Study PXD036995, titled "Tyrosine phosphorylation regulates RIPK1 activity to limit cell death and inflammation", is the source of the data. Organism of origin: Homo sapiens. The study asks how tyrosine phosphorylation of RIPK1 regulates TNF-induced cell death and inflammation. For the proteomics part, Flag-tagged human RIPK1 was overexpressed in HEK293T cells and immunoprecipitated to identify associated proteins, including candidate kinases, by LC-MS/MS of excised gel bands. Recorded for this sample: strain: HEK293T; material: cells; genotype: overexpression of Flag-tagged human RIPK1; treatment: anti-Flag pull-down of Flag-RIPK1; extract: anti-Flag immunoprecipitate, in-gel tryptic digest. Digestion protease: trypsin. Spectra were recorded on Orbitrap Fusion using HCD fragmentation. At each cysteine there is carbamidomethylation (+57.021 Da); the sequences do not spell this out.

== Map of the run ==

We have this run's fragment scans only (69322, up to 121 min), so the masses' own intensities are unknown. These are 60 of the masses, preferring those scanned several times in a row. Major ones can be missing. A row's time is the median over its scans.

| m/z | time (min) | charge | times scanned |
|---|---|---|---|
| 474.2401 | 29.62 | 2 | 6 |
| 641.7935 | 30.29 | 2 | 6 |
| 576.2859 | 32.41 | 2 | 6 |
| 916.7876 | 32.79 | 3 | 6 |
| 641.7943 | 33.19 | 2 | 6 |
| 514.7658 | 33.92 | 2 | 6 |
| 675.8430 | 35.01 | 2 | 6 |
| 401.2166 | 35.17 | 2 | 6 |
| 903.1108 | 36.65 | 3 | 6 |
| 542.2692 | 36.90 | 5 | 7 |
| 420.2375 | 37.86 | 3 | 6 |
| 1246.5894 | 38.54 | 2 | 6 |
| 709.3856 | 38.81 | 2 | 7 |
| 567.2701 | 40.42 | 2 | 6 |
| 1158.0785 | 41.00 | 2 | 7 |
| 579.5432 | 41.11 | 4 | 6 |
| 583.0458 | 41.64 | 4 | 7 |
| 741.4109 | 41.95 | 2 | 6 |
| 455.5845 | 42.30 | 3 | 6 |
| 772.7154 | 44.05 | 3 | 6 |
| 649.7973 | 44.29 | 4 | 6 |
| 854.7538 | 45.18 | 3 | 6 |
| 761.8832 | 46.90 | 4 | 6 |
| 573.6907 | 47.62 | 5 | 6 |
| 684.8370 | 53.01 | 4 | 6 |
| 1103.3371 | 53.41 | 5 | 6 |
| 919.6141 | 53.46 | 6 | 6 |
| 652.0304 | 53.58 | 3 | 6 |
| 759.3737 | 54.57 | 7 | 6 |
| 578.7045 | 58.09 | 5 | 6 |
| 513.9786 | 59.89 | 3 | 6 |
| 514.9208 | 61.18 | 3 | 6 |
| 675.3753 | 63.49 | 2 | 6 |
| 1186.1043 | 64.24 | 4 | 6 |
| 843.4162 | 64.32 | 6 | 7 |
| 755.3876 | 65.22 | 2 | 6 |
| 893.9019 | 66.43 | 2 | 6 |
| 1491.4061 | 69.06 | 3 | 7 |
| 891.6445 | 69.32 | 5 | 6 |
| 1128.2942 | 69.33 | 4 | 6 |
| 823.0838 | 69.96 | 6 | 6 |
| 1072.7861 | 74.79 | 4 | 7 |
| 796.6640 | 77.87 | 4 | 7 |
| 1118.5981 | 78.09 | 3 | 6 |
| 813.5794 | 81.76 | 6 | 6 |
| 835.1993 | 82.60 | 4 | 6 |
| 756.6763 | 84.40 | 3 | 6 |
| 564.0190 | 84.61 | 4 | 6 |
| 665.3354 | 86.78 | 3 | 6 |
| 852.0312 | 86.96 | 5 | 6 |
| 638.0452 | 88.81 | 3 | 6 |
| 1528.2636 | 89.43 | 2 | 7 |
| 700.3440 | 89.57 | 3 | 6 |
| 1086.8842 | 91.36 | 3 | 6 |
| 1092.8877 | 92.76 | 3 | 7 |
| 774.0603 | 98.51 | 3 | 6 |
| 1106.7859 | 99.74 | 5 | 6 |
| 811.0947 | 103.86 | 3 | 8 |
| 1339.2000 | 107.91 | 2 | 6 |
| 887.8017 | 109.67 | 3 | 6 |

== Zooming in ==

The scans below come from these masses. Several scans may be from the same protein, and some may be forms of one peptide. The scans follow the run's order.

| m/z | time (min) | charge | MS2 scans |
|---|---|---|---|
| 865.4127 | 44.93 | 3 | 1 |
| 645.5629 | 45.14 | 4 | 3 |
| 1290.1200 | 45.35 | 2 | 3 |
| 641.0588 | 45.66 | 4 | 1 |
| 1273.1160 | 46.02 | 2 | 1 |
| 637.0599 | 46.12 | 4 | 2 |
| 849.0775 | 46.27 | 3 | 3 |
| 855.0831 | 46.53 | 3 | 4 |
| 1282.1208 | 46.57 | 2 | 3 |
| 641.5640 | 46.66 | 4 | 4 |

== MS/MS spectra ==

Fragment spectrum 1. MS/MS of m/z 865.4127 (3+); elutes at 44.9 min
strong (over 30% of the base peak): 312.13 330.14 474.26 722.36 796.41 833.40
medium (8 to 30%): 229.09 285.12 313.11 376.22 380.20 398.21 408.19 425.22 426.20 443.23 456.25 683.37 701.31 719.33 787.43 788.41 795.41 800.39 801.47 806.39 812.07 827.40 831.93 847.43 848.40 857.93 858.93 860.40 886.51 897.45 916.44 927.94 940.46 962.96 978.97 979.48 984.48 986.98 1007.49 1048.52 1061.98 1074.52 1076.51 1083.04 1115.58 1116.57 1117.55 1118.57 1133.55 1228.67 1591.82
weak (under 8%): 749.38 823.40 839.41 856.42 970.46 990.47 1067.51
Sequence: unidentified

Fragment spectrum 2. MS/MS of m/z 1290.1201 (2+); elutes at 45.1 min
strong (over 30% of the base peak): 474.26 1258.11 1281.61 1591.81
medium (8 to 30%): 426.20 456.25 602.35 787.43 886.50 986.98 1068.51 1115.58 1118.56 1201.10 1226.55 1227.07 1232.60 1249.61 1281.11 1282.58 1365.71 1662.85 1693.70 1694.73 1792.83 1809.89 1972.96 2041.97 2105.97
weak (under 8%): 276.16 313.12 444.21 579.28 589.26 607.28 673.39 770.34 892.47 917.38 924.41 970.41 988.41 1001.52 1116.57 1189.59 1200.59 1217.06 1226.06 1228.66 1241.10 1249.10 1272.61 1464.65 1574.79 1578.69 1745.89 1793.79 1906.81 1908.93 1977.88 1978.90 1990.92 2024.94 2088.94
Sequence: N(+0.98)GGTLYYM(+15.99)APEHLNDVNAKPTEK, high, 99%
From: Receptor-interacting serine/threonine-protein kinase 1 (RIPK1, Q13546)
Peak assignments: 474.26 [y4]; 1258.11 [prec-CH4SO(2+)]; 1591.81 [y14]; 1281.61 [prec-NH3(2+)]; 2105.97 [b19]; 1662.85 [y15]; 1281.11 [prec-H2O(2+)]; 886.50 [y8]; 1232.60 [y22(2+)]; 2041.97 [b19-CH4SO]; 456.25 [y4-H2O]; 602.35 [y5]; 787.43 [y7]; 1365.71 [y12]; 986.98 [y17(2+)]; 1115.58 [y10]; 1693.70 [b15]; 426.20 [b5-H2O]; 1068.51 [y18(2+)]; 1809.89 [y16]; 1972.96 [y17]; 673.39 [y6]; 1464.65 [b13]; 607.28 [b6]; 1978.90 [b18 isotope]; 988.41 [b9]; 589.26 [b6-H2O]; 1745.89 [y16-CH4SO]; 1228.66 [y11]; 579.28 [a6]; 924.41 [b9-CH4SO]; 770.34 [b7]; 1001.52 [y9]; 1217.06 [b22(2+)]; 2088.94 [b19-NH3]; 444.21 [b5]; 1574.79 [y14-NH3]; 1906.81 [b17]; 970.41 [b9-H2O]; 1977.88 [b18]; 313.12 [b4-H2O]; 917.38 [b8]; 1578.69 [b14]; 276.16 [y2]

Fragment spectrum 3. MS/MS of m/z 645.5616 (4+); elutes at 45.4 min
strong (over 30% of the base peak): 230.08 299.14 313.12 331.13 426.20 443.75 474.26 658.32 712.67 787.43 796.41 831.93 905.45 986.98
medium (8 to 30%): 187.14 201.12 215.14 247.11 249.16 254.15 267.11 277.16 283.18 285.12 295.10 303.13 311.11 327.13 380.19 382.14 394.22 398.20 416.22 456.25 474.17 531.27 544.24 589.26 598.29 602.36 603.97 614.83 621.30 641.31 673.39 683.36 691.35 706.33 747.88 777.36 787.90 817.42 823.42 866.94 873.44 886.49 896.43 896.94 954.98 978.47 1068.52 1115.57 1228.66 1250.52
The same neutral mass as scan 2, at another charge and at about the same time. Shared peaks include scan 2's y5, y6, y7, y8, y10, y11, y17(2+) and y18(2+).
Sequence: N(+0.98)GGTLYYM(+15.99)APEHLNDVNAKPTEK, fairly high, 95%
From: Receptor-interacting serine/threonine-protein kinase 1 (RIPK1, Q13546)
Peak assignments: 796.41 [y14(2+)]; 831.93 [y15(2+)]; 474.26 [y4]; 905.45 [y16(2+)]; 313.12 [b4-H2O]; 658.32 [y17(3+)]; 986.98 [y17(2+)]; 787.43 [y7]; 299.14 [internal YY-CO]; 230.08 [b3]; 426.20 [b5-H2O]; 331.13 [b4]; 443.75 [y8(2+)]; 712.67 [y18(3+)]; 249.16 [internal LY-CO]; 1115.57 [y10]; 873.44 [y16-CH4SO(2+)]; 187.14 [internal TL-CO]; 311.11 [internal YM(+15.99)]; 1068.52 [y18(2+)]; 683.36 [y12(2+)]; 474.17 [internal YYM(+15.99)]; 380.19 [internal EHL]; 673.39 [y6]; 456.25 [y4-H2O]; 787.90 [y14-NH3(2+)]; 954.98 [y17-CH4SO(2+)]; 886.49 [y8]; 277.16 [internal LY]; 823.42 [y15-NH3(2+)]; 896.94 [y16-NH3(2+)]; 602.36 [y5]; 603.97 [y16(3+)]; 327.13 [internal YY]; 267.11 [internal EH]; 641.31 [prec-NH3(4+)]; 382.14 [internal YM(+15.99)A]; 589.26 [b6-H2O]; 215.14 [internal TL]; 1228.66 [y11]; 531.27 [y14(3+)]; 896.43 [y16-H2O(2+)]; 303.13 [a4]; 394.22 [y7(2+)]; 747.88 [y13(2+)]; 978.47 [y17-NH3(2+)]; 614.83 [y11(2+)]

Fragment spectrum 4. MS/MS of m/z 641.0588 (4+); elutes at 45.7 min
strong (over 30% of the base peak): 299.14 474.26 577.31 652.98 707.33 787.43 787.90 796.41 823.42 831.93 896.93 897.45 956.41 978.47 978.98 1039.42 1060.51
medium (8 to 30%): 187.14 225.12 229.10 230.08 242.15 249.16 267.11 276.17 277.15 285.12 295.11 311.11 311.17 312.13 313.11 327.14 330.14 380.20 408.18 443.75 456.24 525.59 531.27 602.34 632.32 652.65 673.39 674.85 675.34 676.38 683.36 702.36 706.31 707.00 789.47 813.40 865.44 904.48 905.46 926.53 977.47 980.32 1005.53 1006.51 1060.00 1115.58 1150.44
Sequence: unidentified

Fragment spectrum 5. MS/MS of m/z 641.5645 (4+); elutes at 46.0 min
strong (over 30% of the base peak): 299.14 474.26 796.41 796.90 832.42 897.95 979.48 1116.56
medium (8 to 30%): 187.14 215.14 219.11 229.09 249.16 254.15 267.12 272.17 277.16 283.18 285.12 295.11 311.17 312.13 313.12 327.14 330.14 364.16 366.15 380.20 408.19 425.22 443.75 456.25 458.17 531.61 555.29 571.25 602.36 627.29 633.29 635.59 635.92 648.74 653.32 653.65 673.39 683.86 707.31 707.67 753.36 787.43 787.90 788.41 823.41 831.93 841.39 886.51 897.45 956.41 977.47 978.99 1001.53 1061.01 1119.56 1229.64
Compared with scan 3, this peptide measures about 15.99 Da lighter. Shared peaks include scan 3's y4, y5, y6, y7, y8 and y8(2+).
Sequence: NGGTLYYMAPEHLN(+0.98)DVNAKPTEK, high, 99%
From: Receptor-interacting serine/threonine-protein kinase 1 (RIPK1, Q13546)
Peak assignments: 796.90 [y14(2+)]; 474.26 [y4]; 832.42 [y15(2+)]; 897.95 [y16(2+)]; 979.48 [y17(2+)]; 299.14 [internal YY-CO]; 1116.56 [y10]; 531.61 [y14(3+)]; 327.14 [internal YY]; 249.16 [internal LY-CO]; 683.86 [y12(2+)]; 1061.01 [y18(2+)]; 788.41 [y14-H2O(2+) isotope]; 312.13 [b4-H2O]; 787.43 [y7]; 330.14 [b4]; 229.09 [b3]; 1229.64 [y11]; 653.65 [y17(3+) isotope]; 313.12 [b4-NH3]; 787.90 [y14-H2O(2+)]; 456.25 [y4-H2O]; 555.29 [y15(3+)]; 886.51 [y8]; 380.20 [internal EHL]; 277.16 [internal LY]; 187.14 [internal TL-CO]; 1001.53 [y9]; 425.22 [b5-H2O]; 653.32 [y17(3+)]; 443.75 [y8(2+)]; 602.36 [y5]; 215.14 [internal TL]; 364.16 [internal PEH]; 673.39 [y6]; 707.31 [internal PEHLN(+0.98)D]; 823.41 [y15-H2O(2+)]; 366.15 [internal YMA]; 707.67 [y18(3+)]

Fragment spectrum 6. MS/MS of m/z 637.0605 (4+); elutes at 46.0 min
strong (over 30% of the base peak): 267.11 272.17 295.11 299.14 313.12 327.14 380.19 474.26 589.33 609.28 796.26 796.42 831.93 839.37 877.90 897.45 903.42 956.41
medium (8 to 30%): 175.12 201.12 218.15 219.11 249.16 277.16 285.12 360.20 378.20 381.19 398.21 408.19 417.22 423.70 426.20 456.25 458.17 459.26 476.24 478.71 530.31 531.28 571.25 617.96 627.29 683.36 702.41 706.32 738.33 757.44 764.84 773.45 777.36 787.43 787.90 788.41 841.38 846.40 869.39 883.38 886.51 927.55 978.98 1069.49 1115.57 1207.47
Against scan 5, the neutral mass is about 18.02 Da lighter. The peaks in common include that scan's y4, y7 and y8.
Sequence: N(-17.03)GGTLYYMAPEHLNDVNAKPTEK, medium, 70% / another sequence or form, very low, 30%
From: Receptor-interacting serine/threonine-protein kinase 1 (RIPK1, Q13546), if the peptide is right
Peak assignments: 796.42 [y14(2+)]; 474.26 [y4]; 831.93 [y15(2+)]; 897.45 [y16(2+)]; 380.19 [internal EHL]; 295.11 [b4-H2O]; 313.12 [b4]; 787.43 [y7]; 683.36 [y12(2+)]; 531.28 [y14(3+)]; 408.19 [b5-H2O]; 398.21 [a5]; 360.20 [internal TLY-H2O]; 285.12 [a4]; 978.98 [y17(2+)]; 1115.57 [y10]; 571.25 [b6-H2O]; 378.20 [internal TLY]; 456.25 [y4-H2O]; 886.51 [y8]; 787.90 [y14-NH3(2+)]; 706.32 [internal PEHLND]; 426.20 [b5]

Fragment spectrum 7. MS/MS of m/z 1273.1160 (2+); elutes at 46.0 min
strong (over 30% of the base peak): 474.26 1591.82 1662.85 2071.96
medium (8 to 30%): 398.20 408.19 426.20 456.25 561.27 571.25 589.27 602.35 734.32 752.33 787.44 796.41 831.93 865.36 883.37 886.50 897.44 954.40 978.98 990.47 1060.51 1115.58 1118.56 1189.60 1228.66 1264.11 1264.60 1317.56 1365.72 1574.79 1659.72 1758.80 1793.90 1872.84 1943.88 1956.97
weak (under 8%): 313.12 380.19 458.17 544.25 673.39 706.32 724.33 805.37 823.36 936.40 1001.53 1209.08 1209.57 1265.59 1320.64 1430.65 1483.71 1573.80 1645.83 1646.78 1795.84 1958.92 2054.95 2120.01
Compared with scan 5, this peptide measures about 18.01 Da lighter. The peaks in common include scan 5's y4, y5, y6, y7, y8 and y9.
Sequence: N(-17.03)GGTLYYMAPEHLNDVNAKPTEK, medium, 65% / another sequence or form, very low, 35%
From: Receptor-interacting serine/threonine-protein kinase 1 (RIPK1, Q13546), if the peptide is right
Peak assignments: 474.26 [y4]; 1591.82 [y14]; 2071.96 [b19]; 1662.85 [y15]; 1264.60 [prec-NH3(2+)]; 1793.90 [y16]; 571.25 [b6-H2O]; 589.27 [b6]; 1956.97 [y17]; 752.33 [b7]; 796.41 [y14(2+)]; 886.50 [y8]; 734.32 [b7-H2O]; 1659.72 [b15]; 426.20 [b5]; 456.25 [y4-H2O]; 1365.72 [y12]; 831.93 [y15(2+)]; 1115.58 [y10]; 1943.88 [b18]; 954.40 [b9]; 787.44 [y7]; 1264.11 [prec-H2O(2+)]; 398.20 [a5]; 408.19 [b5-H2O]; 602.35 [y5]; 1228.66 [y11]; 883.37 [b8]; 978.98 [y17(2+)]; 1574.79 [y14-NH3]; 1758.80 [b16]; 1872.84 [b17]; 561.27 [a6]; 1060.51 [y18(2+)]; 865.36 [b8-H2O]; 897.44 [y16(2+)]; 1317.56 [b12]; 936.40 [b9-H2O]; 313.12 [b4]; 2054.95 [b19-NH3]; 1430.65 [b13]; 724.33 [a7]; 1573.80 [y14-H2O]; 706.32 [internal PEHLND]; 673.39 [y6]; 2120.01 [y18]; 1001.53 [y9]; 380.19 [internal EHL]; 1645.83 [y15-NH3]

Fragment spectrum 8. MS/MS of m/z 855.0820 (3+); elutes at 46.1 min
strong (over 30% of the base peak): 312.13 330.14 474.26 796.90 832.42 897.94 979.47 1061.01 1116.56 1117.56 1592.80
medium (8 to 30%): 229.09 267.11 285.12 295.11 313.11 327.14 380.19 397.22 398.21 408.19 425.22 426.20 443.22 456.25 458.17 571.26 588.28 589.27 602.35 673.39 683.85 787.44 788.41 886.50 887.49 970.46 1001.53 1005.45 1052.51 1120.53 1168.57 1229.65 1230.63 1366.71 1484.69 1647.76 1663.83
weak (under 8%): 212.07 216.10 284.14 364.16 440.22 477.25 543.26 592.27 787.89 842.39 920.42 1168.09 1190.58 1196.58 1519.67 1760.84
The same neutral mass as scan 5, at another charge and at about the same time. The peaks in common include scan 5's y10, y11, y12(2+), y14(2+), y15(2+), y16(2+), y17(2+) and y18(2+).
Sequence: NGGTLYYMAPEHLN(+0.98)DVNAKPTEK, fairly high, 95%
From: Receptor-interacting serine/threonine-protein kinase 1 (RIPK1, Q13546)
Peak assignments: 474.26 [y4]; 979.47 [y17(2+)]; 796.90 [y14(2+)]; 1061.01 [y18(2+)]; 832.42 [y15(2+)]; 1117.56 [y19(2+)]; 1116.56 [y10]; 897.94 [y16(2+)]; 312.13 [b4-H2O]; 330.14 [b4]; 1592.80 [y14]; 229.09 [b3]; 425.22 [b5-H2O]; 1001.53 [y9]; 1229.65 [y11]; 673.39 [y6]; 683.85 [y12(2+)]; 456.25 [y4-H2O]; 426.20 [b5-NH3]; 313.11 [b4-NH3]; 886.50 [y8]; 380.19 [internal EHL]; 1052.51 [y18-NH3(2+)]; 327.14 [internal YY]; 602.35 [y5]; 589.27 [b6-NH3]; 1366.71 [y12]; 588.28 [b6-H2O]; 970.46 [y17-H2O(2+)]; 267.11 [internal EH]; 1663.83 [y15]; 443.22 [b5]; 787.44 [y7]; 1168.09 [y20(2+)]; 787.89 [y14-H2O(2+)]; 364.16 [internal PEH]; 212.07 [b3-NH3]; 592.27 [internal PEHLN(+0.98)]; 216.10 [internal GGT]; 1196.58 [y21(2+)]; 477.25 [internal PEHL]; 440.22 [internal LYY]

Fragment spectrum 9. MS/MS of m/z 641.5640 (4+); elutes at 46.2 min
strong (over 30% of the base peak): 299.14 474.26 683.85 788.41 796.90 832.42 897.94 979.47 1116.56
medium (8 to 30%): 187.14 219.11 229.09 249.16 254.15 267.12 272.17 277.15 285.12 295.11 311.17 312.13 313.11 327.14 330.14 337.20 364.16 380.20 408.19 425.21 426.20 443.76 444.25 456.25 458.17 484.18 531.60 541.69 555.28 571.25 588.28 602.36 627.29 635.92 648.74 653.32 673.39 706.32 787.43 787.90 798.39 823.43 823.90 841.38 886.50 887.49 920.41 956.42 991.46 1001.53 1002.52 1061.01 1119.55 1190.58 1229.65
Same precursor as scan 5 and at about the same time. A modification may sit on another residue here, which would move the fragments between the two sites. The peaks in common include that scan's y14(2+), y14(3+), y15(2+), y15(3+), y16(2+), y17(2+), y17(3+) and y18(2+).
Sequence: NGGTLYYMAPEHLNDVN(+0.98)AKPTEK, medium, 80% / NGGTLYYMAPEHLN(+0.98)DVNAKPTEK, very low, 20%
From: Receptor-interacting serine/threonine-protein kinase 1 (RIPK1, Q13546)
Peak assignments for the leading candidate: 796.90 [y14(2+)]; 474.26 [y4]; 832.42 [y15(2+)]; 897.94 [y16(2+)]; 979.47 [y17(2+)]; 299.14 [internal YY-CO]; 788.41 [y7]; 1116.56 [y10]; 683.85 [y12(2+)]; 327.14 [internal YY]; 673.39 [y6]; 249.16 [internal LY-CO]; 267.12 [internal YM-CO]; 531.60 [y14(3+)]; 229.09 [b3]; 295.11 [internal YM]; 1061.01 [y18(2+)]; 312.13 [b4-H2O]; 330.14 [b4]; 313.11 [b4-NH3]; 653.32 [y17(3+)]; 1229.65 [y11]; 456.25 [y4-H2O]; 706.32 [internal PEHLND]; 380.20 [internal EHL]; 887.49 [y8]; 277.15 [internal LY]; 787.90 [y14-H2O(2+)]; 444.25 [y8(2+)]; 823.90 [y15-NH3(2+)]; 602.36 [y5]; 1002.52 [y9]; 337.20 [y6(2+)]; 555.28 [y15(3+)]; 458.17 [internal YYM]; 588.28 [b6-H2O]; 425.21 [b5-H2O]; 364.16 [internal PEH]; 426.20 [b5-NH3]

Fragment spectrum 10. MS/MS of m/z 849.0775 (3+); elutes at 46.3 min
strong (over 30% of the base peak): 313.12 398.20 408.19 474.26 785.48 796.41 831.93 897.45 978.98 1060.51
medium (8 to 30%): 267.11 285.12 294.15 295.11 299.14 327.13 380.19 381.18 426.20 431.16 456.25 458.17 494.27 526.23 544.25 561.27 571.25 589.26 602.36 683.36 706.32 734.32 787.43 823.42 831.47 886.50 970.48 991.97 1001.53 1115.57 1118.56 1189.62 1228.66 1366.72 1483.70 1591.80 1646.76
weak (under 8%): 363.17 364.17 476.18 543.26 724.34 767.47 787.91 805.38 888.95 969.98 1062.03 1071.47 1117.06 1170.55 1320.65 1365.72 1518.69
Against scan 8, this peptide measures about 18.01 Da lighter. The peaks in common include scan 8's y4, y5, y7, y8 and y9.
Sequence: N(-17.03)GGTLYYMAPEHLNDVNAKPTEK, medium, 70% / another sequence or form, very low, 30%
From: Receptor-interacting serine/threonine-protein kinase 1 (RIPK1, Q13546), if the peptide is right
Peak assignments: 796.41 [y14(2+)]; 978.98 [y17(2+)]; 474.26 [y4]; 831.93 [y15(2+)]; 897.45 [y16(2+)]; 1060.51 [y18(2+)]; 313.12 [b4]; 398.20 [a5]; 408.19 [b5-H2O]; 571.25 [b6-H2O]; 426.20 [b5]; 380.19 [internal EHL]; 1115.57 [y10]; 295.11 [b4-H2O]; 1591.80 [y14]; 683.36 [y12(2+)]; 787.43 [y7]; 1228.66 [y11]; 886.50 [y8]; 456.25 [y4-H2O]; 285.12 [a4]; 327.13 [internal YY]; 267.11 [internal EH]; 602.36 [y5]; 589.26 [b6]; 734.32 [b7-H2O]; 561.27 [a6]; 970.48 [y17-NH3(2+)]; 299.14 [internal YY-CO]; 1366.72 [y12 isotope]; 823.42 [y15-NH3(2+)]; 1001.53 [y9]; 706.32 [internal PEHLND]; 1365.72 [y12]; 888.95 [y16-NH3(2+)]; 969.98 [y17-H2O(2+)]; 787.91 [y14-NH3(2+)]; 1117.06 [y19(2+)]

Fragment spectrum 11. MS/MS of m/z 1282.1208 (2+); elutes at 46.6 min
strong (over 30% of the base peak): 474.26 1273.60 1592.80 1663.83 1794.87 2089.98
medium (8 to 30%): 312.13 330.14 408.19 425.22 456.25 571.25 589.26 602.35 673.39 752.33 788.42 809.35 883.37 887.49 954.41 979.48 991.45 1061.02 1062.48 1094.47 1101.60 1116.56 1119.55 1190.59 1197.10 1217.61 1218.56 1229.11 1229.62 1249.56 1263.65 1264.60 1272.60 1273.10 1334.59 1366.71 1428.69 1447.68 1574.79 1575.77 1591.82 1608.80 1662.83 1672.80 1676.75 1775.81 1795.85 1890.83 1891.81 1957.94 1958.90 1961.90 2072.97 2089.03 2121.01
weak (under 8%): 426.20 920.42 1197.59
Same neutral mass as scan 5, in a different charge state. A modification may sit on another residue here, which would move the fragments between the two sites. Recurring here: scan 5's b4, y4, y5, y6, y10 and y17(2+).
Sequence: NGGTLYYMAPEHLNDVN(+0.98)AKPTEK, high, 99%
From: Receptor-interacting serine/threonine-protein kinase 1 (RIPK1, Q13546)
Peak assignments: 1592.80 [y14]; 474.26 [y4]; 1273.60 [prec-NH3(2+)]; 2089.98 [b19]; 1663.83 [y15]; 1794.87 [y16]; 1273.10 [prec-H2O(2+)]; 1890.83 [b17]; 673.39 [y6]; 1957.94 [y17]; 1676.75 [b15]; 1366.71 [y12]; 752.33 [b7-NH3]; 887.49 [y8]; 589.26 [b6-NH3]; 2121.01 [y18]; 456.25 [y4-H2O]; 1775.81 [b16]; 602.35 [y5]; 1961.90 [b18]; 1116.56 [y10]; 425.22 [b5-H2O]; 330.14 [b4]; 1447.68 [b13]; 1334.59 [b12]; 954.41 [b9-NH3]; 979.48 [y17(2+)]; 1574.79 [y14-H2O]; 2072.97 [b19-NH3]; 788.42 [y7]; 312.13 [b4-H2O]; 883.37 [b8-NH3]; 1575.77 [y14-NH3]; 426.20 [b5-NH3]

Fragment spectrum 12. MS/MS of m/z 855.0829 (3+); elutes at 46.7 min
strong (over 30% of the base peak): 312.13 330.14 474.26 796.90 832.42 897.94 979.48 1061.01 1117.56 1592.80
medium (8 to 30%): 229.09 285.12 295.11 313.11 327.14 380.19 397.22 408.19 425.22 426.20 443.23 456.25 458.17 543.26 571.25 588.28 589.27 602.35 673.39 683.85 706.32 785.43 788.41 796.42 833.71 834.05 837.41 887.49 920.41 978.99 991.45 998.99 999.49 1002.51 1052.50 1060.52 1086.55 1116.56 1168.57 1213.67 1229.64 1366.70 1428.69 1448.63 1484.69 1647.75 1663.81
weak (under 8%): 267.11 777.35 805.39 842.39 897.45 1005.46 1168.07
Same neutral mass as scan 11, at another charge and at about the same time. Recurring here: that scan's y5, y6, y7, y8, y10, y12, y14 and y17(2+).
Sequence: NGGTLYYMAPEHLNDVN(+0.98)AKPTEK, high, 99%
From: Receptor-interacting serine/threonine-protein kinase 1 (RIPK1, Q13546)
Peak assignments: 979.48 [y17(2+)]; 796.90 [y14(2+)]; 474.26 [y4]; 1061.01 [y18(2+)]; 832.42 [y15(2+)]; 897.94 [y16(2+)]; 312.13 [b4-H2O]; 1117.56 [y19(2+)]; 1592.80 [y14]; 330.14 [b4]; 673.39 [y6]; 1116.56 [y10]; 425.22 [b5-H2O]; 788.41 [y7]; 229.09 [b3]; 683.85 [y12(2+)]; 887.49 [y8]; 1229.64 [y11]; 456.25 [y4-H2O]; 380.19 [internal EHL]; 458.17 [internal YYM]; 426.20 [b5-NH3]; 1168.57 [y20(2+) isotope]; 589.27 [b6-NH3]; 313.11 [b4-NH3]; 1366.70 [y12]; 327.14 [internal YY]; 602.35 [y5]; 1052.50 [y18-NH3(2+)]; 706.32 [internal PEHLND]; 1002.51 [y9]; 443.23 [b5]; 588.28 [b6-H2O]; 267.11 [internal EH]; 1168.07 [y20(2+)]

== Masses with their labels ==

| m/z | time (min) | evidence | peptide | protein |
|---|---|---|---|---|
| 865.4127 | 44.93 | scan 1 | unknown | - |
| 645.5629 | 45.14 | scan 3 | N(+0.98)GGTLYYM(+15.99)APEHLNDVNAKPTEK | RIPK1 |
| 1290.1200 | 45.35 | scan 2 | N(+0.98)GGTLYYM(+15.99)APEHLNDVNAKPTEK | RIPK1 |
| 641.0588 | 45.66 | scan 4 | unknown | - |
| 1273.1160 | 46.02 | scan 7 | N(-17.03)GGTLYYMAPEHLNDVNAKPTEK (uncertain) | RIPK1, if the peptide is right |
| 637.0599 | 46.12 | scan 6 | N(-17.03)GGTLYYMAPEHLNDVNAKPTEK (uncertain) | RIPK1, if the peptide is right |
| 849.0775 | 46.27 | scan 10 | N(-17.03)GGTLYYMAPEHLNDVNAKPTEK (uncertain) | RIPK1, if the peptide is right |
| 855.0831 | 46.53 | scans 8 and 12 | NGGTLYYMAPEHLNDVN(+0.98)AKPTEK | RIPK1 |
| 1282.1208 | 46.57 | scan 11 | NGGTLYYMAPEHLNDVN(+0.98)AKPTEK | RIPK1 |
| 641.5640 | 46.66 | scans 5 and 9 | NGGTLYYMAPEHLN(+0.98)DVNAKPTEK | RIPK1 |